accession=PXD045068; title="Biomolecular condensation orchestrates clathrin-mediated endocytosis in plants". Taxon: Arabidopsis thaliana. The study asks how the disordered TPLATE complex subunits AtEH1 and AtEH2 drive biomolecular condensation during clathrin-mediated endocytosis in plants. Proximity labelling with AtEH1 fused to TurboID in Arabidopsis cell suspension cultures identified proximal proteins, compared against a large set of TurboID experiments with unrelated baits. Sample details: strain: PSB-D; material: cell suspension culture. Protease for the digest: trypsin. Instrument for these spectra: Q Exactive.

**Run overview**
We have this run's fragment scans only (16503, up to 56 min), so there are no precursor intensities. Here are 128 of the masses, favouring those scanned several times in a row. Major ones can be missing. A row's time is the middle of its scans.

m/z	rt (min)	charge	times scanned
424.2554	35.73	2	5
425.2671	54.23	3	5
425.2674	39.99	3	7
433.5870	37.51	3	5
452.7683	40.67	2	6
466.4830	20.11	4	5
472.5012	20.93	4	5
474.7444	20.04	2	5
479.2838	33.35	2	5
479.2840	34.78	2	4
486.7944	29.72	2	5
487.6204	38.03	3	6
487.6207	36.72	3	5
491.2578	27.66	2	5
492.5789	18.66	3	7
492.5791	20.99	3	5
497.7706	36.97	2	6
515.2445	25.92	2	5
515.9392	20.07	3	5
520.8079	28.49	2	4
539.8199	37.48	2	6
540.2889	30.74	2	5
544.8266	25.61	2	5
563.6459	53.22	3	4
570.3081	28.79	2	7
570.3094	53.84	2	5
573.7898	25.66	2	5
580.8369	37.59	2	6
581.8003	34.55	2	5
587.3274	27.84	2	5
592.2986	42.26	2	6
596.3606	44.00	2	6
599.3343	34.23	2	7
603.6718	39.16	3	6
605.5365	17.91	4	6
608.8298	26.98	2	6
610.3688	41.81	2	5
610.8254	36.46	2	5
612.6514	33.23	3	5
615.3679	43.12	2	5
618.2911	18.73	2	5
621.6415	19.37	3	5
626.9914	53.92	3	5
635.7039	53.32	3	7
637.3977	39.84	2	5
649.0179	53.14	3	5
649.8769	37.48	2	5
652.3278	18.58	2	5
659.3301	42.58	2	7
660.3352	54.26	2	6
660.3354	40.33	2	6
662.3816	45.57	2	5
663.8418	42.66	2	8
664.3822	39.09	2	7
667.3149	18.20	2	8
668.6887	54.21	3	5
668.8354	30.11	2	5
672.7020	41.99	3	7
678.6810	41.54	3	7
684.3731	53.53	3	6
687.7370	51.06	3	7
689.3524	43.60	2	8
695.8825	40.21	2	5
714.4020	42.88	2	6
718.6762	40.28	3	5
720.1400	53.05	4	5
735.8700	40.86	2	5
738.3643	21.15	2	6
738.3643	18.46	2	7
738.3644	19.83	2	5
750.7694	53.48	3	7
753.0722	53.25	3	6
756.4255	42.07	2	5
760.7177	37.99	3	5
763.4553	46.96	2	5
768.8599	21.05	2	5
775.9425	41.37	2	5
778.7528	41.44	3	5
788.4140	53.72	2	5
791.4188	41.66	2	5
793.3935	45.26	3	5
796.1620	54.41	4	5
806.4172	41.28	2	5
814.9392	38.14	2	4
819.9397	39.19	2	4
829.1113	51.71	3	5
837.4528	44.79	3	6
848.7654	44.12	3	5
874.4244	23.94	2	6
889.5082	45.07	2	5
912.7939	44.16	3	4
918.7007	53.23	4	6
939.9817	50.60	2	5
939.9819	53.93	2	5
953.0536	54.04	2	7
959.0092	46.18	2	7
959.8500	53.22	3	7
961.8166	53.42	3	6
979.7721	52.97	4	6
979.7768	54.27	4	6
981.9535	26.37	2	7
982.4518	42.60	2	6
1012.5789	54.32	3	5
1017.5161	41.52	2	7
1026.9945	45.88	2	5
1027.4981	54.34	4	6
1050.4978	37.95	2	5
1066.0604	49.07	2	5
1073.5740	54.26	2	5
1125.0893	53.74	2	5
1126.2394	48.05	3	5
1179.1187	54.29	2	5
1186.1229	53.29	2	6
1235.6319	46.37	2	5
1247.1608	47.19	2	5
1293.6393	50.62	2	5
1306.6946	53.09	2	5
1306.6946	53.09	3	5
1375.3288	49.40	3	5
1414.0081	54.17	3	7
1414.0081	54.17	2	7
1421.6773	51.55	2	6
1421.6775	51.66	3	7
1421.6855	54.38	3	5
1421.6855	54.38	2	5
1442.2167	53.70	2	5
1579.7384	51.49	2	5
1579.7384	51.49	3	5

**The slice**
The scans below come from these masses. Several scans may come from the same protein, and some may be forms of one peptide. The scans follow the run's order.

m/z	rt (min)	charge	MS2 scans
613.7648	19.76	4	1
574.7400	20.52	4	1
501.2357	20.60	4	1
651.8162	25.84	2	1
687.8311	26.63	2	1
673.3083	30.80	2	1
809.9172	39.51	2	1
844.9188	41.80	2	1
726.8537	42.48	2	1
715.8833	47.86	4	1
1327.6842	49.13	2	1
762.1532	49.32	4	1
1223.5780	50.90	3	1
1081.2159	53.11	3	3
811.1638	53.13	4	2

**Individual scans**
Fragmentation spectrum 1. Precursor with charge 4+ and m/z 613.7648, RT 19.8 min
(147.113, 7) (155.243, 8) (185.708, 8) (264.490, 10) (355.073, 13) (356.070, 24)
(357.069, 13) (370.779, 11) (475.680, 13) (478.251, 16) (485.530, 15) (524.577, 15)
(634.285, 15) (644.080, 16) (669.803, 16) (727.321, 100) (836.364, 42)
Likeliest peptide: RNYSGTDHHGAAADYDDQTETK
ID confidence: probable
Other contenders: none in contention
Fragment ions:
(147.113, 7)(y1+) (155.243, 8)(unknown) (185.708, 8)(unknown) (264.490, 10)(unknown) (355.073, 13)(unknown) (356.070, 24)(unknown)
(357.069, 13)(unknown) (370.779, 11)(unknown) (475.680, 13)(unknown) (478.251, 16)(y4+) (485.530, 15)(unknown) (524.577, 15)(unknown)
(634.285, 15)(b12++) (644.080, 16)(unknown) (669.803, 16)(b13++) (727.321, 100)(b14++) (836.364, 42)(y7+)

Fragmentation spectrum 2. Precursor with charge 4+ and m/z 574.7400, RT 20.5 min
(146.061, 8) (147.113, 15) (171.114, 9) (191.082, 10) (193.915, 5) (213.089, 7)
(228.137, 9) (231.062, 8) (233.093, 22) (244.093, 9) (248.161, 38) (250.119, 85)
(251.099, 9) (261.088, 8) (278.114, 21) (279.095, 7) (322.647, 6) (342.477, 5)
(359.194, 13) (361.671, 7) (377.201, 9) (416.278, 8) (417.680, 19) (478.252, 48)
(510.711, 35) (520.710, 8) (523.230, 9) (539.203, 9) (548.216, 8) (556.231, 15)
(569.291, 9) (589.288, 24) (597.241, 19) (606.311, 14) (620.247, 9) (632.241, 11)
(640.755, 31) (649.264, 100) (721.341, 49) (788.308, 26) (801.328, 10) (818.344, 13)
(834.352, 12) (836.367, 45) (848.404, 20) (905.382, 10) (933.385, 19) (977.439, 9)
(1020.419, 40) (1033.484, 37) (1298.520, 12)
Relative to scan 1, the neutral mass is about 156.10 Da lighter. Shared peaks include that scan's y1+, y4+ and y7+. Shifted by that mass, divided by the ion's charge: scan 1's b12++ to 556.231 (b11++ here), b14++ to 649.264 (b13++ here).
Likeliest peptide: NYSGTDHHGAAADYDDQTETK
ID confidence: secure
Other contenders: none in contention
Fragment ions:
(146.061, 8)(unknown) (147.113, 15)(y1+) (171.114, 9)(unknown) (191.082, 10)(unknown) (193.915, 5)(unknown) (213.089, 7)(unknown)
(228.137, 9)(unknown) (231.062, 8)(int. DD) (233.093, 22)(unknown) (244.093, 9)(int. DQ) (248.161, 38)(y2+) (250.119, 85)(a2+)
(251.099, 9)(unknown) (261.088, 8)(b2-NH3+) (278.114, 21)(b2+) (279.095, 7)(unknown) (322.647, 6)(unknown) (342.477, 5)(unknown)
(359.194, 13)(y3-H2O+) (361.671, 7)(unknown) (377.201, 9)(y3+) (416.278, 8)(unknown) (417.680, 19)(unknown) (478.252, 48)(y4+)
(510.711, 35)(unknown) (520.710, 8)(b10++) (523.230, 9)(unknown) (539.203, 9)(unknown) (548.216, 8)(unknown) (556.231, 15)(b11++)
(569.291, 9)(unknown) (589.288, 24)(y5-NH3+) (597.241, 19)(unknown) (606.311, 14)(y5+) (620.247, 9)(unknown) (632.241, 11)(unknown)
(640.755, 31)(b13-NH3++) (649.264, 100)(b13++) (721.341, 49)(y6+) (788.308, 26)(b15++) (801.328, 10)(unknown) (818.344, 13)(unknown)
(834.352, 12)(unknown) (836.367, 45)(y7+) (848.404, 20)(unknown) (905.382, 10)(unknown) (933.385, 19)(unknown) (977.439, 9)(unknown)
(1020.419, 40)(unknown) (1033.484, 37)(unknown) (1298.520, 12)(unknown)

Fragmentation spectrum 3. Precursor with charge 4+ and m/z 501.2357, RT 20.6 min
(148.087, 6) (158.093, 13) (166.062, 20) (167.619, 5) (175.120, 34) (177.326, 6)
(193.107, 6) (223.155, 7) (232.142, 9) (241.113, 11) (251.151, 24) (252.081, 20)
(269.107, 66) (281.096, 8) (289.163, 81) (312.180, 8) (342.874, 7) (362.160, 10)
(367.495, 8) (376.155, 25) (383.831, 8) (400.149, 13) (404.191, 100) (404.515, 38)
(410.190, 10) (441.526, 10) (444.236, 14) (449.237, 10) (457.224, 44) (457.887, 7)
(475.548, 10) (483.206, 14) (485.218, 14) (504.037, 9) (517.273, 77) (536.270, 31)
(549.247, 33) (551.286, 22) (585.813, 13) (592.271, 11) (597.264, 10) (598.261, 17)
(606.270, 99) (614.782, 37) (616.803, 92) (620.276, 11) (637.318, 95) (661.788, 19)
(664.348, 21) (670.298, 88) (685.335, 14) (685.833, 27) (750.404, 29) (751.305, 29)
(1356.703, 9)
Likeliest peptide: unidentified
A peptide near this m/z would explain some peaks: MHMVDHITSHHR [z=3] - y1+ 175.120, b2+ 269.107, y2+ 312.180, b3+ 400.149, y3+ 449.237, y4+ 536.270, y5+ 637.318, y6+ 750.404, b6+ 751.305

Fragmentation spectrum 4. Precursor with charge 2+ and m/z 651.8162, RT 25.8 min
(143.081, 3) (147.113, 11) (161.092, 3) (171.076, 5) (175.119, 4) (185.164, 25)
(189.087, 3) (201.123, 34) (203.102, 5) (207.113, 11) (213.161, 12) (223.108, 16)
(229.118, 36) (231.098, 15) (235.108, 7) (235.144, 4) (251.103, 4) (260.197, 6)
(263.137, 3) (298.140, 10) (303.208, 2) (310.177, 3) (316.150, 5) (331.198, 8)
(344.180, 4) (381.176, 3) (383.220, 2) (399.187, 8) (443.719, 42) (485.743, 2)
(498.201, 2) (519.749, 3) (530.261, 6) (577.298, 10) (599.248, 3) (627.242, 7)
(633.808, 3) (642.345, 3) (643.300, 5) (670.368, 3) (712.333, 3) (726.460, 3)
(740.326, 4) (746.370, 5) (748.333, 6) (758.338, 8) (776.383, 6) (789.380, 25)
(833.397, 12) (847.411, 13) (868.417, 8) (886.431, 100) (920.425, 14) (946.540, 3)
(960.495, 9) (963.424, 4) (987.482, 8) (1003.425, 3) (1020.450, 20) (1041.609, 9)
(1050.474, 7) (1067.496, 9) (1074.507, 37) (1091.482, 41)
Likeliest peptide: VESTPPDGMELK
ID confidence: secure
Other contenders: none in contention
Fragment ions:
(143.081, 3)(unknown) (147.113, 11)(y1+) (161.092, 3)(int. ST-CO) (171.076, 5)(int. ST-H2O) (175.119, 4)(unknown) (185.164, 25)(unknown)
(189.087, 3)(int. ST) (201.123, 34)(a2+) (203.102, 5)(unknown) (207.113, 11)(unknown) (213.161, 12)(unknown) (223.108, 16)(unknown)
(229.118, 36)(b2+) (231.098, 15)(unknown) (235.108, 7)(unknown) (235.144, 4)(unknown) (251.103, 4)(unknown) (260.197, 6)(y2+)
(263.137, 3)(unknown) (298.140, 10)(b3-H2O+) (303.208, 2)(unknown) (310.177, 3)(unknown) (316.150, 5)(b3+) (331.198, 8)(unknown)
(344.180, 4)(unknown) (381.176, 3)(unknown) (383.220, 2)(unknown) (399.187, 8)(b4-H2O+) (443.719, 42)(y8++) (485.743, 2)(unknown)
(498.201, 2)(int. PPDGM) (519.749, 3)(unknown) (530.261, 6)(unknown) (577.298, 10)(y5+) (599.248, 3)(unknown) (627.242, 7)(int. PPDGME)
(633.808, 3)(unknown) (642.345, 3)(unknown) (643.300, 5)(precursor-NH3++) (670.368, 3)(unknown) (712.333, 3)(unknown) (726.460, 3)(unknown)
(740.326, 4)(unknown) (746.370, 5)(unknown) (748.333, 6)(unknown) (758.338, 8)(unknown) (776.383, 6)(unknown) (789.380, 25)(y7+)
(833.397, 12)(unknown) (847.411, 13)(unknown) (868.417, 8)(y8-H2O+) (886.431, 100)(y8+) (920.425, 14)(unknown) (946.540, 3)(unknown)
(960.495, 9)(unknown) (963.424, 4)(unknown) (987.482, 8)(y9+) (1003.425, 3)(unknown) (1020.450, 20)(unknown) (1041.609, 9)(unknown)
(1050.474, 7)(unknown) (1067.496, 9)(unknown) (1074.507, 37)(y10+) (1091.482, 41)(unknown)

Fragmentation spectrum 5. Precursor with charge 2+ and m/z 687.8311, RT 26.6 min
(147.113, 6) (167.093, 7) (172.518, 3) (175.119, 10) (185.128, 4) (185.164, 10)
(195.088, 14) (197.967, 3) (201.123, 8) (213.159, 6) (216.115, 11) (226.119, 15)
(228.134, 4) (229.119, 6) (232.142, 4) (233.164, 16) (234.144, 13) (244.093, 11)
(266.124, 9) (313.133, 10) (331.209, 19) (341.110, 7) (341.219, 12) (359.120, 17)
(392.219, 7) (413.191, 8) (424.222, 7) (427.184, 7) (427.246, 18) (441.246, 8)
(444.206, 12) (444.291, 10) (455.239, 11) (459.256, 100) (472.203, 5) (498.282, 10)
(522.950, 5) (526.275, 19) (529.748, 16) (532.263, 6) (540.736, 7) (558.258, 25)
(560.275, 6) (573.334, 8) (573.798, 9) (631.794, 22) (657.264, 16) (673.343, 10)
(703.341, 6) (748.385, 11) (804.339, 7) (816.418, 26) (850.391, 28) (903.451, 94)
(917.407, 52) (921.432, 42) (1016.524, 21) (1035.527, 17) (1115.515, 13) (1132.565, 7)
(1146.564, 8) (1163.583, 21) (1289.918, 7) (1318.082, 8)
Likeliest peptide: AGDDLSQDEIGVR
ID confidence: secure
Other contenders: none in contention
Fragment ions:
(147.113, 6)(unknown) (167.093, 7)(unknown) (172.518, 3)(unknown) (175.119, 10)(y1+) (185.128, 4)(unknown) (185.164, 10)(unknown)
(195.088, 14)(unknown) (197.967, 3)(unknown) (201.123, 8)(unknown) (213.159, 6)(unknown) (216.115, 11)(unknown) (226.119, 15)(unknown)
(228.134, 4)(unknown) (229.119, 6)(unknown) (232.142, 4)(unknown) (233.164, 16)(unknown) (234.144, 13)(unknown) (244.093, 11)(b3+)
(266.124, 9)(unknown) (313.133, 10)(unknown) (331.209, 19)(y3+) (341.110, 7)(b4-H2O+) (341.219, 12)(unknown) (359.120, 17)(b4+)
(392.219, 7)(unknown) (413.191, 8)(unknown) (424.222, 7)(unknown) (427.184, 7)(unknown) (427.246, 18)(unknown) (441.246, 8)(unknown)
(444.206, 12)(a5+) (444.291, 10)(y4+) (455.239, 11)(unknown) (459.256, 100)(unknown) (472.203, 5)(b5+) (498.282, 10)(unknown)
(522.950, 5)(unknown) (526.275, 19)(unknown) (529.748, 16)(unknown) (532.263, 6)(unknown) (540.736, 7)(unknown) (558.258, 25)(unknown)
(560.275, 6)(unknown) (573.334, 8)(y5+) (573.798, 9)(unknown) (631.794, 22)(unknown) (657.264, 16)(unknown) (673.343, 10)(unknown)
(703.341, 6)(unknown) (748.385, 11)(unknown) (804.339, 7)(unknown) (816.418, 26)(y7+) (850.391, 28)(unknown) (903.451, 94)(y8+)
(917.407, 52)(unknown) (921.432, 42)(unknown) (1016.524, 21)(y9+) (1035.527, 17)(unknown) (1115.515, 13)(unknown) (1132.565, 7)(unknown)
(1146.564, 8)(unknown) (1163.583, 21)(unknown) (1289.918, 7)(unknown) (1318.082, 8)(unknown)

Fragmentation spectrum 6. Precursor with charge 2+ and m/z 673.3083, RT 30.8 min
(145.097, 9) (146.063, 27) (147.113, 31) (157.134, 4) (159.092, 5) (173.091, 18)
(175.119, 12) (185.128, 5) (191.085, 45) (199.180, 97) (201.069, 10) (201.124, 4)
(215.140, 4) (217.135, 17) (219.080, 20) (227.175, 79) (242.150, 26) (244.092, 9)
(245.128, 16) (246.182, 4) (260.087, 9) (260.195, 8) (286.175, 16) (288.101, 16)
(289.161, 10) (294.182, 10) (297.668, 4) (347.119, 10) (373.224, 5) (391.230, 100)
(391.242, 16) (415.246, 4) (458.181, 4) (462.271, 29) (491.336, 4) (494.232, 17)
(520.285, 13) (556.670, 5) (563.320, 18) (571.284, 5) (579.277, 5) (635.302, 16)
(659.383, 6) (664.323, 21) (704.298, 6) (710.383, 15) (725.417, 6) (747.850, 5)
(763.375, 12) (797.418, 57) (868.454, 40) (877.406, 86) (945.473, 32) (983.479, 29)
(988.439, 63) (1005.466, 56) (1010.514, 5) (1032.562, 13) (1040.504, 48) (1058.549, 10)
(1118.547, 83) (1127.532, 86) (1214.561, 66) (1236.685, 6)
Likeliest peptide: MSSGDASFTAPFK
ID confidence: secure
Other contenders: none in contention
Fragment ions:
(145.097, 9)(int. TA-CO) (146.063, 27)(unknown) (147.113, 31)(y1+) (157.134, 4)(unknown) (159.092, 5)(unknown) (173.091, 18)(int. TA)
(175.119, 12)(unknown) (185.128, 5)(unknown) (191.085, 45)(a2+) (199.180, 97)(unknown) (201.069, 10)(b2-H2O+) (201.124, 4)(unknown)
(215.140, 4)(unknown) (217.135, 17)(int. PF-CO) (219.080, 20)(b2+) (227.175, 79)(unknown) (242.150, 26)(unknown) (244.092, 9)(int. GDA)
(245.128, 16)(int. PF) (246.182, 4)(unknown) (260.087, 9)(int. SGD) (260.195, 8)(unknown) (286.175, 16)(unknown) (288.101, 16)(b3-H2O+)
(289.161, 10)(unknown) (294.182, 10)(y2+) (297.668, 4)(unknown) (347.119, 10)(int. SSGD) (373.224, 5)(y3-H2O+) (391.230, 100)(y3+)
(391.242, 16)(unknown) (415.246, 4)(unknown) (458.181, 4)(unknown) (462.271, 29)(y4+) (491.336, 4)(unknown) (494.232, 17)(unknown)
(520.285, 13)(unknown) (556.670, 5)(unknown) (563.320, 18)(y5+) (571.284, 5)(unknown) (579.277, 5)(unknown) (635.302, 16)(unknown)
(659.383, 6)(unknown) (664.323, 21)(unknown) (704.298, 6)(unknown) (710.383, 15)(y6+) (725.417, 6)(unknown) (747.850, 5)(unknown)
(763.375, 12)(unknown) (797.418, 57)(y7+) (868.454, 40)(y8+) (877.406, 86)(unknown) (945.473, 32)(unknown) (983.479, 29)(y9+)
(988.439, 63)(unknown) (1005.466, 56)(unknown) (1010.514, 5)(unknown) (1032.562, 13)(unknown) (1040.504, 48)(y10+) (1058.549, 10)(unknown)
(1118.547, 83)(unknown) (1127.532, 86)(y11+) (1214.561, 66)(y12+) (1236.685, 6)(unknown)

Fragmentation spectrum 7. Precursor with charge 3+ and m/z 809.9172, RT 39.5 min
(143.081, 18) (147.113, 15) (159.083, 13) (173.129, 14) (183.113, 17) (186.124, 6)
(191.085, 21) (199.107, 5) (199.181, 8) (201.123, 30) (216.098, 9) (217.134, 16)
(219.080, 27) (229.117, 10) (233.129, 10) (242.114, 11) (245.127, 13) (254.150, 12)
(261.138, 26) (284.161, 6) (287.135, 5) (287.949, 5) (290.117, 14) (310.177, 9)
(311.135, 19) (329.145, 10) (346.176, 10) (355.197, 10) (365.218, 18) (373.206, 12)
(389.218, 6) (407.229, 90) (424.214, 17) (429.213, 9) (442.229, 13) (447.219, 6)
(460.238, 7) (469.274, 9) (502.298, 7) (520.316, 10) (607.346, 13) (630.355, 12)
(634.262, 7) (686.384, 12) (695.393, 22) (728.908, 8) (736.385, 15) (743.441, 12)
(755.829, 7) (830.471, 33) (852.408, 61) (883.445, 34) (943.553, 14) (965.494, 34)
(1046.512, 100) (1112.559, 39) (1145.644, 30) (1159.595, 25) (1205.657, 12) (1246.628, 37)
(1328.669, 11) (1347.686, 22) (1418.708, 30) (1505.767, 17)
Likeliest peptide: unidentified
A peptide near this m/z would explain some peaks: ISATSIYFESLPYK [z=2] - y1+ 147.113, b2+ 201.123, y2+ 310.177, b4+ 373.206, y3+ 407.229, b5+ 460.238, y4+ 520.316, y5+ 607.346, b7+ 736.385, y8+ 1046.512, y9+ 1159.595, y10+ 1246.628, y11+ 1347.686

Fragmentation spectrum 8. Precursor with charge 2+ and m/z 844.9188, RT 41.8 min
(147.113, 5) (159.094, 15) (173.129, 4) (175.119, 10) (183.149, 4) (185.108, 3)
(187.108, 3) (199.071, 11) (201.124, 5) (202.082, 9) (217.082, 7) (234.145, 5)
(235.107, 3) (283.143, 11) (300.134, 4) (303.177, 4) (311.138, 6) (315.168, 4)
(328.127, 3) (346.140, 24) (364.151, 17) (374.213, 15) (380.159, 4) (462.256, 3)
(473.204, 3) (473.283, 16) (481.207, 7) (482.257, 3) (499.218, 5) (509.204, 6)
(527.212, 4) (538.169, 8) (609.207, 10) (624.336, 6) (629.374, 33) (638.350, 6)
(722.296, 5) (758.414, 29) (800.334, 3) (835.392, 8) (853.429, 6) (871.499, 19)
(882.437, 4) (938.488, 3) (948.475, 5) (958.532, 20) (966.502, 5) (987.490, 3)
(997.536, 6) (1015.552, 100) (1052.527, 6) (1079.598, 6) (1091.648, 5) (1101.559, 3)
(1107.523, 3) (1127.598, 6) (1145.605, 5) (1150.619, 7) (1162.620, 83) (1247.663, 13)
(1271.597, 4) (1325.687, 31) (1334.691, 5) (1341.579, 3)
Likeliest peptide: ESFYFGSLEGVVAQR
ID confidence: secure
Other contenders: none in contention
Fragment ions:
(147.113, 5)(unknown) (159.094, 15)(unknown) (173.129, 4)(int. SL-CO) (175.119, 10)(y1+) (183.149, 4)(unknown) (185.108, 3)(unknown)
(187.108, 3)(unknown) (199.071, 11)(b2-H2O+) (201.124, 5)(int. SL) (202.082, 9)(unknown) (217.082, 7)(b2+) (234.145, 5)(unknown)
(235.107, 3)(int. SF) (283.143, 11)(int. FY-CO) (300.134, 4)(unknown) (303.177, 4)(y2+) (311.138, 6)(int. FY) (315.168, 4)(unknown)
(328.127, 3)(unknown) (346.140, 24)(b3-H2O+) (364.151, 17)(b3+) (374.213, 15)(y3+) (380.159, 4)(unknown) (462.256, 3)(unknown)
(473.204, 3)(unknown) (473.283, 16)(y4+) (481.207, 7)(unknown) (482.257, 3)(unknown) (499.218, 5)(a4+) (509.204, 6)(b4-H2O+)
(527.212, 4)(b4+) (538.169, 8)(unknown) (609.207, 10)(unknown) (624.336, 6)(unknown) (629.374, 33)(y6+) (638.350, 6)(unknown)
(722.296, 5)(unknown) (758.414, 29)(y7+) (800.334, 3)(unknown) (835.392, 8)(unknown) (853.429, 6)(unknown) (871.499, 19)(y8+)
(882.437, 4)(unknown) (938.488, 3)(unknown) (948.475, 5)(unknown) (958.532, 20)(y9+) (966.502, 5)(unknown) (987.490, 3)(unknown)
(997.536, 6)(y10-H2O+) (1015.552, 100)(y10+) (1052.527, 6)(unknown) (1079.598, 6)(unknown) (1091.648, 5)(unknown) (1101.559, 3)(unknown)
(1107.523, 3)(unknown) (1127.598, 6)(unknown) (1145.605, 5)(unknown) (1150.619, 7)(unknown) (1162.620, 83)(y11+) (1247.663, 13)(unknown)
(1271.597, 4)(unknown) (1325.687, 31)(y12+) (1334.691, 5)(unknown) (1341.579, 3)(unknown)

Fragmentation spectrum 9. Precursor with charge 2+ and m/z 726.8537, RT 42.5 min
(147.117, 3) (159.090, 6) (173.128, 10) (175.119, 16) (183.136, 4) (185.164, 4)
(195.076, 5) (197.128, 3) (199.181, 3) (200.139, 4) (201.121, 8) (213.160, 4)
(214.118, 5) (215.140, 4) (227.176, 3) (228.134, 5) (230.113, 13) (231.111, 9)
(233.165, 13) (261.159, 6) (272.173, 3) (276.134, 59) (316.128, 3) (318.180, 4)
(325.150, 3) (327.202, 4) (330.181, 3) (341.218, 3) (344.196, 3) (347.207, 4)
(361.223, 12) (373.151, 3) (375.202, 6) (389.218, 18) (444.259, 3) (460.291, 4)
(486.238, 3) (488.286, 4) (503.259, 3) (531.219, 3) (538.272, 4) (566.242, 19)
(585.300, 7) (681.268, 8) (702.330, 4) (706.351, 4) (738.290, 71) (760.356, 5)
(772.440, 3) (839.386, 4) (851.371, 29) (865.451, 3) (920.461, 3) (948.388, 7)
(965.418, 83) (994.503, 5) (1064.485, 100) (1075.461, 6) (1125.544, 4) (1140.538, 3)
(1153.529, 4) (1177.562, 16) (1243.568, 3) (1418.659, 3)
Likeliest peptide: GAFIVNIGDMMER
ID confidence: secure
Other contenders: none in contention
Fragment ions:
(147.117, 3)(unknown) (159.090, 6)(unknown) (173.128, 10)(unknown) (175.119, 16)(y1+) (183.136, 4)(unknown) (185.164, 4)(int. IV-CO)
(195.076, 5)(unknown) (197.128, 3)(unknown) (199.181, 3)(unknown) (200.139, 4)(int. NI-CO) (201.121, 8)(unknown) (213.160, 4)(int. IV)
(214.118, 5)(int. VN) (215.140, 4)(unknown) (227.176, 3)(unknown) (228.134, 5)(int. NI) (230.113, 13)(unknown) (231.111, 9)(unknown)
(233.165, 13)(int. FI-CO) (261.159, 6)(int. FI) (272.173, 3)(unknown) (276.134, 59)(b3+) (316.128, 3)(unknown) (318.180, 4)(unknown)
(325.150, 3)(unknown) (327.202, 4)(int. IVN) (330.181, 3)(unknown) (341.218, 3)(unknown) (344.196, 3)(unknown) (347.207, 4)(unknown)
(361.223, 12)(a4+) (373.151, 3)(unknown) (375.202, 6)(unknown) (389.218, 18)(b4+) (444.259, 3)(unknown) (460.291, 4)(a5+)
(486.238, 3)(unknown) (488.286, 4)(b5+) (503.259, 3)(unknown) (531.219, 3)(unknown) (538.272, 4)(unknown) (566.242, 19)(y4+)
(585.300, 7)(b6-NH3+) (681.268, 8)(y5+) (702.330, 4)(unknown) (706.351, 4)(unknown) (738.290, 71)(y6+) (760.356, 5)(unknown)
(772.440, 3)(b8+) (839.386, 4)(unknown) (851.371, 29)(y7+) (865.451, 3)(unknown) (920.461, 3)(unknown) (948.388, 7)(y8-NH3+)
(965.418, 83)(y8+) (994.503, 5)(unknown) (1064.485, 100)(y9+) (1075.461, 6)(unknown) (1125.544, 4)(unknown) (1140.538, 3)(unknown)
(1153.529, 4)(unknown) (1177.562, 16)(y10+) (1243.568, 3)(unknown) (1418.659, 3)(unknown)

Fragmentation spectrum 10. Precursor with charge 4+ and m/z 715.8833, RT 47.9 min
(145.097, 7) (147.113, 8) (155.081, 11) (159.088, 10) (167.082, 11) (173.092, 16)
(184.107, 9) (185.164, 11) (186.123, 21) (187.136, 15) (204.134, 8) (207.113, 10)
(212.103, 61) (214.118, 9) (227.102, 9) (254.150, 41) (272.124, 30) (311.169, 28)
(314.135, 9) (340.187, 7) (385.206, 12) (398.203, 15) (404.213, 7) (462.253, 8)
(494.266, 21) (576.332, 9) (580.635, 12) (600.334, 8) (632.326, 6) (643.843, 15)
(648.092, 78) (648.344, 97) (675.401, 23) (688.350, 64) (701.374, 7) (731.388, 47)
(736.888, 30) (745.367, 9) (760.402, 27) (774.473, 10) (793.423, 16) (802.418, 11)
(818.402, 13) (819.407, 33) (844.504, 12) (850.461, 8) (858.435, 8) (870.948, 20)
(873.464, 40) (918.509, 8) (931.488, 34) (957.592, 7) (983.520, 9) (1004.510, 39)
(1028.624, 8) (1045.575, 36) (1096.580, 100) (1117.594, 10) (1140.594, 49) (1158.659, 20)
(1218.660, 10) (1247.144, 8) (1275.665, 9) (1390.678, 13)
Likeliest peptide: ATVPNVSPELLHLVDSAIMGKPESLDK
ID confidence: secure
Other contenders: none in contention
Fragment ions:
(145.097, 7)(a2+) (147.113, 8)(y1+) (155.081, 11)(b2-H2O+) (159.088, 10)(unknown) (167.082, 11)(unknown) (173.092, 16)(b2+)
(184.107, 9)(unknown) (185.164, 11)(unknown) (186.123, 21)(unknown) (187.136, 15)(unknown) (204.134, 8)(unknown) (207.113, 10)(unknown)
(212.103, 61)(unknown) (214.118, 9)(unknown) (227.102, 9)(unknown) (254.150, 41)(b3-H2O+) (272.124, 30)(unknown) (311.169, 28)(int. VPN)
(314.135, 9)(int. SPE) (340.187, 7)(int. PEL) (385.206, 12)(unknown) (398.203, 15)(int. PNVS) (404.213, 7)(unknown) (462.253, 8)(y4+)
(494.266, 21)(unknown) (576.332, 9)(unknown) (580.635, 12)(y16+++) (600.334, 8)(unknown) (632.326, 6)(unknown) (643.843, 15)(unknown)
(648.092, 78)(y24++++) (648.344, 97)(y24++++ isotope) (675.401, 23)(unknown) (688.350, 64)(y6+) (701.374, 7)(unknown) (731.388, 47)(y20+++)
(736.888, 30)(unknown) (745.367, 9)(y14++) (760.402, 27)(y21+++) (774.473, 10)(unknown) (793.423, 16)(b15++) (802.418, 11)(unknown)
(818.402, 13)(unknown) (819.407, 33)(unknown) (844.504, 12)(unknown) (850.461, 8)(unknown) (858.435, 8)(unknown) (870.948, 20)(unknown)
(873.464, 40)(y8+) (918.509, 8)(unknown) (931.488, 34)(unknown) (957.592, 7)(unknown) (983.520, 9)(y18++) (1004.510, 39)(y9+)
(1028.624, 8)(unknown) (1045.575, 36)(unknown) (1096.580, 100)(y20++) (1117.594, 10)(y10+) (1140.594, 49)(unknown) (1158.659, 20)(unknown)
(1218.660, 10)(unknown) (1247.144, 8)(unknown) (1275.665, 9)(y12+) (1390.678, 13)(y13+)

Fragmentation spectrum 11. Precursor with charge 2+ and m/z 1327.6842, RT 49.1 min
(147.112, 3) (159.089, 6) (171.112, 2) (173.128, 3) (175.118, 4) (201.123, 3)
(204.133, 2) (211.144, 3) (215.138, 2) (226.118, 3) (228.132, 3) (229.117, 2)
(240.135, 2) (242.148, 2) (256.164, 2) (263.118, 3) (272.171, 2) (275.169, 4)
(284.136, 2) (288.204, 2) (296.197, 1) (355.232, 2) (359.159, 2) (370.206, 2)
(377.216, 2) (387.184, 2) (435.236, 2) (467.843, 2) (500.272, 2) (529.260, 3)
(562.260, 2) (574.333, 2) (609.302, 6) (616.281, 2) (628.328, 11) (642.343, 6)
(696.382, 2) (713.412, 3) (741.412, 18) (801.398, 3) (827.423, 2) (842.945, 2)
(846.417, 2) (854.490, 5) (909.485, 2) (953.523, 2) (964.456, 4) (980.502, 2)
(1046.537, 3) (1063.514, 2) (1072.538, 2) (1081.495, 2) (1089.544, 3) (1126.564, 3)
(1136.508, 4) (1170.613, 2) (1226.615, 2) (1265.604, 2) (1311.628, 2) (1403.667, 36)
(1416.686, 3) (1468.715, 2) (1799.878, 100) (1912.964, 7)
Likeliest peptide: AAIVSGELIPWLPGLGDNVNFMSPR as its M+1 isotope
ID confidence: probable
Other contenders: none in contention
Fragment ions:
(147.112, 3)(unknown) (159.089, 6)(imm W) (171.112, 2)(int. GL) (173.128, 3)(unknown) (175.118, 4)(y1+) (201.123, 3)(unknown)
(204.133, 2)(unknown) (211.144, 3)(int. IP) (215.138, 2)(unknown) (226.118, 3)(unknown) (228.132, 3)(int. GLG) (229.117, 2)(unknown)
(240.135, 2)(unknown) (242.148, 2)(unknown) (256.164, 2)(b3+) (263.118, 3)(unknown) (272.171, 2)(y2+) (275.169, 4)(unknown)
(284.136, 2)(int. PW) (288.204, 2)(unknown) (296.197, 1)(unknown) (355.232, 2)(b4+) (359.159, 2)(unknown) (370.206, 2)(unknown)
(377.216, 2)(unknown) (387.184, 2)(int. SGEL) (435.236, 2)(unknown) (467.843, 2)(unknown) (500.272, 2)(unknown) (529.260, 3)(unknown)
(562.260, 2)(unknown) (574.333, 2)(unknown) (609.302, 6)(unknown) (616.281, 2)(unknown) (628.328, 11)(b7+) (642.343, 6)(unknown)
(696.382, 2)(unknown) (713.412, 3)(a8+) (741.412, 18)(b8+) (801.398, 3)(unknown) (827.423, 2)(unknown) (842.945, 2)(unknown)
(846.417, 2)(unknown) (854.490, 5)(b9+) (909.485, 2)(unknown) (953.523, 2)(unknown) (964.456, 4)(y8+) (980.502, 2)(unknown)
(1046.537, 3)(unknown) (1063.514, 2)(unknown) (1072.538, 2)(unknown) (1081.495, 2)(unknown) (1089.544, 3)(unknown) (1126.564, 3)(unknown)
(1136.508, 4)(y10+) (1170.613, 2)(unknown) (1226.615, 2)(unknown) (1265.604, 2)(unknown) (1311.628, 2)(unknown) (1403.667, 36)(y13+)
(1416.686, 3)(unknown) (1468.715, 2)(unknown) (1799.878, 100)(y16+) (1912.964, 7)(y17+)

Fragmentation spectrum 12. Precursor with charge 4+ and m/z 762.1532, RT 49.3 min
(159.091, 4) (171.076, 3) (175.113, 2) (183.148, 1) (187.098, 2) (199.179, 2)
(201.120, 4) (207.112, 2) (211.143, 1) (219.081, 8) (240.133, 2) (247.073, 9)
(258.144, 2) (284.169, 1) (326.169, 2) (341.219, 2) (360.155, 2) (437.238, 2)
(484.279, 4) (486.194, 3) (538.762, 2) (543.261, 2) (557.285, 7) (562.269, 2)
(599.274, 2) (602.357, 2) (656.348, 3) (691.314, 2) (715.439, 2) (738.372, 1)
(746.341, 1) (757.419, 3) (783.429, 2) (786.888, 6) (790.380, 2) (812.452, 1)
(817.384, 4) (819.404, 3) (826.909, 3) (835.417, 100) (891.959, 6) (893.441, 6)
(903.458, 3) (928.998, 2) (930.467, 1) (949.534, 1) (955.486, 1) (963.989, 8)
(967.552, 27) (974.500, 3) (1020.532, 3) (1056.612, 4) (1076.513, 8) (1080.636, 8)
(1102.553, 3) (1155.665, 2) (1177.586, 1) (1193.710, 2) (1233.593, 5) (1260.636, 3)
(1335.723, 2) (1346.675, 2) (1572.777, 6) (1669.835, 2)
Likeliest peptide: MKPVESFWALAYGGPMSLLPLTVSSVHK
ID confidence: probable
Other contenders: none in contention
Fragment ions:
(159.091, 4)(imm W) (171.076, 3)(unknown) (175.113, 2)(unknown) (183.148, 1)(unknown) (187.098, 2)(unknown) (199.179, 2)(unknown)
(201.120, 4)(unknown) (207.112, 2)(unknown) (211.143, 1)(unknown) (219.081, 8)(unknown) (240.133, 2)(unknown) (247.073, 9)(unknown)
(258.144, 2)(unknown) (284.169, 1)(y2+) (326.169, 2)(int. PVE) (341.219, 2)(unknown) (360.155, 2)(unknown) (437.238, 2)(unknown)
(484.279, 4)(y9++) (486.194, 3)(unknown) (538.762, 2)(b9++) (543.261, 2)(unknown) (557.285, 7)(unknown) (562.269, 2)(unknown)
(599.274, 2)(unknown) (602.357, 2)(unknown) (656.348, 3)(unknown) (691.314, 2)(unknown) (715.439, 2)(unknown) (738.372, 1)(unknown)
(746.341, 1)(int. PVESFW) (757.419, 3)(y7+) (783.429, 2)(y15++) (786.888, 6)(unknown) (790.380, 2)(unknown) (812.452, 1)(unknown)
(817.384, 4)(unknown) (819.404, 3)(b7+) (826.909, 3)(unknown) (835.417, 100)(unknown) (891.959, 6)(unknown) (893.441, 6)(unknown)
(903.458, 3)(unknown) (928.998, 2)(y18++) (930.467, 1)(unknown) (949.534, 1)(y9-H2O+) (955.486, 1)(unknown) (963.989, 8)(unknown)
(967.552, 27)(y9+) (974.500, 3)(unknown) (1020.532, 3)(unknown) (1056.612, 4)(unknown) (1076.513, 8)(b9+) (1080.636, 8)(y10+)
(1102.553, 3)(unknown) (1155.665, 2)(unknown) (1177.586, 1)(unknown) (1193.710, 2)(y11+) (1233.593, 5)(unknown) (1260.636, 3)(b11+)
(1335.723, 2)(unknown) (1346.675, 2)(unknown) (1572.777, 6)(unknown) (1669.835, 2)(unknown)
Looks chimeric with: DMLGSLPPEIMQALVEHYSR [z=3] - b2+ 247.073, b3+ 360.155, y4+ 562.269, y5+ 691.314, y6+ 790.380, y7+ 903.458, y8+ 974.500, y9+ 1102.553, y10+ 1233.593, y11+ 1346.675, y13+ 1572.777, y14+ 1669.835

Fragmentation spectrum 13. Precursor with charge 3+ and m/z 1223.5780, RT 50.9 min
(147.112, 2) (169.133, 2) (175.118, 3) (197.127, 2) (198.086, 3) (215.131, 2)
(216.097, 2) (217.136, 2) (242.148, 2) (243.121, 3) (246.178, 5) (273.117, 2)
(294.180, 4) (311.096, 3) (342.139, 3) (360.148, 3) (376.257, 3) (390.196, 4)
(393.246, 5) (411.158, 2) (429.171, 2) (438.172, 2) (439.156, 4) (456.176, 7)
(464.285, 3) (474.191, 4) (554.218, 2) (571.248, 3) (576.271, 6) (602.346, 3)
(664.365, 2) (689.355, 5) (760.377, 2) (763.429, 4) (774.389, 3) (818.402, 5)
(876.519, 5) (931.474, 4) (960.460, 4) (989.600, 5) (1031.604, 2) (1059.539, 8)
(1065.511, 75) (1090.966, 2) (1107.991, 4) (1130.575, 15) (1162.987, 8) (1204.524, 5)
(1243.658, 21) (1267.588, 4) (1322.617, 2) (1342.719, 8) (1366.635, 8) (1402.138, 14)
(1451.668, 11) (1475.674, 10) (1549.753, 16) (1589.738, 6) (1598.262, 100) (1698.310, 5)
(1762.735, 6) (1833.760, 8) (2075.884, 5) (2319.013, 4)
Likeliest peptide: GSQSNPPVVAAEVILMEIAYEEDEHGEGDQLDVK
ID confidence: probable
Other contenders: none in contention
Fragment ions:
(147.112, 2)(y1+) (169.133, 2)(int. PV-CO) (175.118, 3)(unknown) (197.127, 2)(int. PV) (198.086, 3)(int. SQ-H2O) (215.131, 2)(unknown)
(216.097, 2)(int. SQ) (217.136, 2)(unknown) (242.148, 2)(int. QL) (243.121, 3)(unknown) (246.178, 5)(y2+) (273.117, 2)(b3+)
(294.180, 4)(int. PPV) (311.096, 3)(unknown) (342.139, 3)(b4-H2O+) (360.148, 3)(b4+) (376.257, 3)(unknown) (390.196, 4)(unknown)
(393.246, 5)(int. PPVV) (411.158, 2)(unknown) (429.171, 2)(unknown) (438.172, 2)(unknown) (439.156, 4)(int. DEHG) (456.176, 7)(b5-H2O+)
(464.285, 3)(int. PPVVA) (474.191, 4)(b5+) (554.218, 2)(b6-NH3+) (571.248, 3)(b6+) (576.271, 6)(unknown) (602.346, 3)(y5+)
(664.365, 2)(unknown) (689.355, 5)(unknown) (760.377, 2)(unknown) (763.429, 4)(unknown) (774.389, 3)(y7+) (818.402, 5)(unknown)
(876.519, 5)(unknown) (931.474, 4)(unknown) (960.460, 4)(y9+) (989.600, 5)(unknown) (1031.604, 2)(unknown) (1059.539, 8)(unknown)
(1065.511, 75)(unknown) (1090.966, 2)(unknown) (1107.991, 4)(unknown) (1130.575, 15)(unknown) (1162.987, 8)(unknown) (1204.524, 5)(unknown)
(1243.658, 21)(unknown) (1267.588, 4)(unknown) (1322.617, 2)(unknown) (1342.719, 8)(unknown) (1366.635, 8)(y24++) (1402.138, 14)(y25++)
(1451.668, 11)(y26++) (1475.674, 10)(unknown) (1549.753, 16)(y28++) (1589.738, 6)(y29-NH3++) (1598.262, 100)(y29++) (1698.310, 5)(unknown)
(1762.735, 6)(y15+) (1833.760, 8)(y16+) (2075.884, 5)(y18+) (2319.013, 4)(unknown)

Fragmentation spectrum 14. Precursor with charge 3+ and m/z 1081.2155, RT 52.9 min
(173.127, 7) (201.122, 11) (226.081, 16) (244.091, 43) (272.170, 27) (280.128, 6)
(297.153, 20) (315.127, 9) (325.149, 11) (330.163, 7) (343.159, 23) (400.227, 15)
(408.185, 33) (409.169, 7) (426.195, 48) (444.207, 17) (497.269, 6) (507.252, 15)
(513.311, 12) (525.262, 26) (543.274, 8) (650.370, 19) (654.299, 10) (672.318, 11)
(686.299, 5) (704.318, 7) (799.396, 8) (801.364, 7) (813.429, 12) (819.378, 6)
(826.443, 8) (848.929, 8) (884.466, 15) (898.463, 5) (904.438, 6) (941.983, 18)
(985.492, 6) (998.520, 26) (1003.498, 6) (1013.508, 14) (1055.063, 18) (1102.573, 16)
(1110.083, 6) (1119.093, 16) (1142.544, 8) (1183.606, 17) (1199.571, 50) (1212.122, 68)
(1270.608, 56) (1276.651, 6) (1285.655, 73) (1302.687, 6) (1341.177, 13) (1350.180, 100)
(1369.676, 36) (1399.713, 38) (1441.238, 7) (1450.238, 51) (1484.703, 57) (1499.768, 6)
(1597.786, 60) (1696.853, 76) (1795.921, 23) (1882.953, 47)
Likeliest peptide: ENVTVEFGEQILSVVIDVAGEEAYHLQPR
ID confidence: secure
Other contenders: none in contention
Fragment ions:
(173.127, 7)(int. VT-CO) (201.122, 11)(int. VT) (226.081, 16)(b2-H2O+) (244.091, 43)(b2+) (272.170, 27)(y2+) (280.128, 6)(unknown)
(297.153, 20)(unknown) (315.127, 9)(int. GEQ) (325.149, 11)(b3-H2O+) (330.163, 7)(int. TVE) (343.159, 23)(b3+) (400.227, 15)(y3+)
(408.185, 33)(unknown) (409.169, 7)(unknown) (426.195, 48)(b4-H2O+) (444.207, 17)(b4+) (497.269, 6)(unknown) (507.252, 15)(unknown)
(513.311, 12)(y4+) (525.262, 26)(b5-H2O+) (543.274, 8)(b5+) (650.370, 19)(y5+) (654.299, 10)(b6-H2O+) (672.318, 11)(b6+)
(686.299, 5)(unknown) (704.318, 7)(unknown) (799.396, 8)(y14++) (801.364, 7)(b7-H2O+) (813.429, 12)(y6+) (819.378, 6)(b7+)
(826.443, 8)(unknown) (848.929, 8)(y15++) (884.466, 15)(y7+) (898.463, 5)(y16++) (904.438, 6)(unknown) (941.983, 18)(y17++)
(985.492, 6)(unknown) (998.520, 26)(y18++) (1003.498, 6)(unknown) (1013.508, 14)(y8+) (1055.063, 18)(y19++) (1102.573, 16)(unknown)
(1110.083, 6)(y20-H2O++) (1119.093, 16)(y20++) (1142.544, 8)(y9+) (1183.606, 17)(y21++) (1199.571, 50)(y10+) (1212.122, 68)(y22++)
(1270.608, 56)(y11+) (1276.651, 6)(y23-H2O++) (1285.655, 73)(y23++) (1302.687, 6)(unknown) (1341.177, 13)(y24-H2O++) (1350.180, 100)(y24++)
(1369.676, 36)(y12+) (1399.713, 38)(y25++) (1441.238, 7)(y26-H2O++) (1450.238, 51)(y26++) (1484.703, 57)(y13+) (1499.768, 6)(y27++)
(1597.786, 60)(y14+) (1696.853, 76)(y15+) (1795.921, 23)(y16+) (1882.953, 47)(y17+)

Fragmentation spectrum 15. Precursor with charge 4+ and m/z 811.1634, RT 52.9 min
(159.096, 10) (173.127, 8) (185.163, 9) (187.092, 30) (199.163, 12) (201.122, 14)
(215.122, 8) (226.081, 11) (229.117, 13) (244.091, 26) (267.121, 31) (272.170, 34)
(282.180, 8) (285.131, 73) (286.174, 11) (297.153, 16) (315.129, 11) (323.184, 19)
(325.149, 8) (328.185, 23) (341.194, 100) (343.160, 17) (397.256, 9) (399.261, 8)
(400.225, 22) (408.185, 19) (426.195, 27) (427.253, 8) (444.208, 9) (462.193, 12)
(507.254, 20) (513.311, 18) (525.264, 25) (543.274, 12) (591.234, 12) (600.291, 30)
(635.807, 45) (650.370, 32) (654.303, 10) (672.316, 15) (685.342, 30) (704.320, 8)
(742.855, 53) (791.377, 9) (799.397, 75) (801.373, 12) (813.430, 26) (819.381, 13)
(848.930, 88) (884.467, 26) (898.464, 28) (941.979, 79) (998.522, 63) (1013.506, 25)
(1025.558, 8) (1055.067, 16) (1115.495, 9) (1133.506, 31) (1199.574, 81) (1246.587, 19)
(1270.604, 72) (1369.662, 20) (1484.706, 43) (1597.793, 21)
Same neutral mass as scan 14, at another charge and at about the same time. Recurring here: that scan's y13+, y14+, y14++, y15++, y16++, y17++, y18++ and y19++.
Likeliest peptide: ENVTVEFGEQILSVVIDVAGEEAYHLQPR
ID confidence: secure
Other contenders: none in contention
Fragment ions:
(159.096, 10)(unknown) (173.127, 8)(int. VT-CO) (185.163, 9)(unknown) (187.092, 30)(unknown) (199.163, 12)(unknown) (201.122, 14)(int. VT)
(215.122, 8)(unknown) (226.081, 11)(b2-H2O+) (229.117, 13)(int. VE) (244.091, 26)(b2+) (267.121, 31)(unknown) (272.170, 34)(y2+)
(282.180, 8)(unknown) (285.131, 73)(unknown) (286.174, 11)(int. SVV) (297.153, 16)(unknown) (315.129, 11)(int. GEQ) (323.184, 19)(unknown)
(325.149, 8)(b3-H2O+) (328.185, 23)(int. VID) (341.194, 100)(unknown) (343.160, 17)(b3+) (397.256, 9)(unknown) (399.261, 8)(int. LSVV)
(400.225, 22)(y3+) (408.185, 19)(unknown) (426.195, 27)(b4-H2O+) (427.253, 8)(int. VVID) (444.208, 9)(b4+) (462.193, 12)(int. FGEQ)
(507.254, 20)(y8++) (513.311, 18)(y4+) (525.264, 25)(b5-H2O+) (543.274, 12)(b5+) (591.234, 12)(unknown) (600.291, 30)(y10++)
(635.807, 45)(y11++) (650.370, 32)(y5+) (654.303, 10)(b6-H2O+) (672.316, 15)(b6+) (685.342, 30)(y12++) (704.320, 8)(unknown)
(742.855, 53)(y13++) (791.377, 9)(unknown) (799.397, 75)(y14++) (801.373, 12)(b7-H2O+) (813.430, 26)(y6+) (819.381, 13)(b7+)
(848.930, 88)(y15++) (884.467, 26)(y7+) (898.464, 28)(y16++) (941.979, 79)(y17++) (998.522, 63)(y18++) (1013.506, 25)(y8+)
(1025.558, 8)(unknown) (1055.067, 16)(y19++) (1115.495, 9)(b10-H2O+) (1133.506, 31)(b10+) (1199.574, 81)(y10+) (1246.587, 19)(b11+)
(1270.604, 72)(y11+) (1369.662, 20)(unknown) (1484.706, 43)(y13+) (1597.793, 21)(y14+)

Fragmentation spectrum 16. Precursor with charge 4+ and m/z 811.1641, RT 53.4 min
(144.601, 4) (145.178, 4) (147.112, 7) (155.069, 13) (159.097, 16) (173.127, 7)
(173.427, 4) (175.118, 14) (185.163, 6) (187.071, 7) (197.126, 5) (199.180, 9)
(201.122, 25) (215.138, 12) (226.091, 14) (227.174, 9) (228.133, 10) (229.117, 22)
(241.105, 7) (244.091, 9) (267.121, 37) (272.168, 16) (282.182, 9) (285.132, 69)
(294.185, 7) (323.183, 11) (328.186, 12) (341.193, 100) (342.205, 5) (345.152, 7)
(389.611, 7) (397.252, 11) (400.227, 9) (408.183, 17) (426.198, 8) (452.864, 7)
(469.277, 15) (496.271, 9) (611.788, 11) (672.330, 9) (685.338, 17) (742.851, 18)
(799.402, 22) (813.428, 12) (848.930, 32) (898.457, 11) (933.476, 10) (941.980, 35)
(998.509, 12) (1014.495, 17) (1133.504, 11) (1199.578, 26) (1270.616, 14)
The same neutral mass as scan 14, in a different charge state and at about the same time. Recurring here: scan 14's y6+, y10+, y11+, y14++, y15++, y16++, y17++ and y18++.
Likeliest peptide: ENVTVEFGEQILSVVIDVAGEEAYHLQPR
ID confidence: secure
Other contenders: none in contention
Fragment ions:
(144.601, 4)(unknown) (145.178, 4)(unknown) (147.112, 7)(unknown) (155.069, 13)(unknown) (159.097, 16)(unknown) (173.127, 7)(unknown)
(173.427, 4)(unknown) (175.118, 14)(y1+) (185.163, 6)(unknown) (187.071, 7)(unknown) (197.126, 5)(unknown) (199.180, 9)(unknown)
(201.122, 25)(unknown) (215.138, 12)(unknown) (226.091, 14)(unknown) (227.174, 9)(unknown) (228.133, 10)(int. VAG) (229.117, 22)(unknown)
(241.105, 7)(unknown) (244.091, 9)(b2+) (267.121, 37)(unknown) (272.168, 16)(y2+) (282.182, 9)(unknown) (285.132, 69)(unknown)
(294.185, 7)(unknown) (323.183, 11)(unknown) (328.186, 12)(int. VID) (341.193, 100)(unknown) (342.205, 5)(unknown) (345.152, 7)(unknown)
(389.611, 7)(unknown) (397.252, 11)(unknown) (400.227, 9)(y3+) (408.183, 17)(unknown) (426.198, 8)(b4-H2O+) (452.864, 7)(unknown)
(469.277, 15)(unknown) (496.271, 9)(unknown) (611.788, 11)(unknown) (672.330, 9)(b6+) (685.338, 17)(y12++) (742.851, 18)(y13++)
(799.402, 22)(y14++) (813.428, 12)(y6+) (848.930, 32)(y15++) (898.457, 11)(y16++) (933.476, 10)(y25+++) (941.980, 35)(y17++)
(998.509, 12)(y18++) (1014.495, 17)(unknown) (1133.504, 11)(b10+) (1199.578, 26)(y10+) (1270.616, 14)(y11+)

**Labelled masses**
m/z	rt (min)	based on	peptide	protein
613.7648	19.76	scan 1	RNYSGTDHHGAAADYDDQTETK	BCHC2
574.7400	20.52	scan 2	NYSGTDHHGAAADYDDQTETK	BCHC2
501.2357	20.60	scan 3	unlabelled	-
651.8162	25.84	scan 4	VESTPPDGMELK	SGT1B
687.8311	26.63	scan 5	AGDDLSQDEIGVR	Uncharacterized protein T5E8_190 (Q9FY76)
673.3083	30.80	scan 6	MSSGDASFTAPFK	PRMT11
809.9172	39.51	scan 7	unlabelled	-
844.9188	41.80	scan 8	ESFYFGSLEGVVAQR	Fe2OG dioxygenase domain-containing protein (A0A654FQ56)
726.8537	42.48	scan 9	GAFIVNIGDMMER	Fe2OG dioxygenase domain-containing protein (A0A654FQ56)
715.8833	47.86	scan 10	ATVPNVSPELLHLVDSAIMGKPESLDK	BCHC2
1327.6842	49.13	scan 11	AAIVSGELIPWLPGLGDNVNFMSPR as its M+1 isotope	BCHC2
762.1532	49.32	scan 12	MKPVESFWALAYGGPMSLLPLTVSSVHK	BCHC2
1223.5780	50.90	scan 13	GSQSNPPVVAAEVILMEIAYEEDEHGEGDQLDVK	BCHC2
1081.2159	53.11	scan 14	ENVTVEFGEQILSVVIDVAGEEAYHLQPR	SGT1B
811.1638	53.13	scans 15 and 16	ENVTVEFGEQILSVVIDVAGEEAYHLQPR	SGT1B

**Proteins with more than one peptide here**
- Scans 1, 2, 10, 11, 12 and 13: 6 peptides of BEACH domain-containing protein C2 (BCHC2, F4IG73). These scans cover residues 154-180, 235-259, 670-697, 2037-2058 and 2065-2098 of its 3001 residues.
- Scans 4, 14, 15 and 16: 2 peptides of Protein SGT1 homolog B (SGT1B, Q9SUT5). These scans cover residues 183-211 and 343-354 of its 358 residues.
- Scans 8 and 9: 2 peptides of Fe2OG dioxygenase domain-containing protein (AN1_LOCUS18376, A0A654FQ56). These scans cover residues 95-109 and 229-241 of its 311 residues.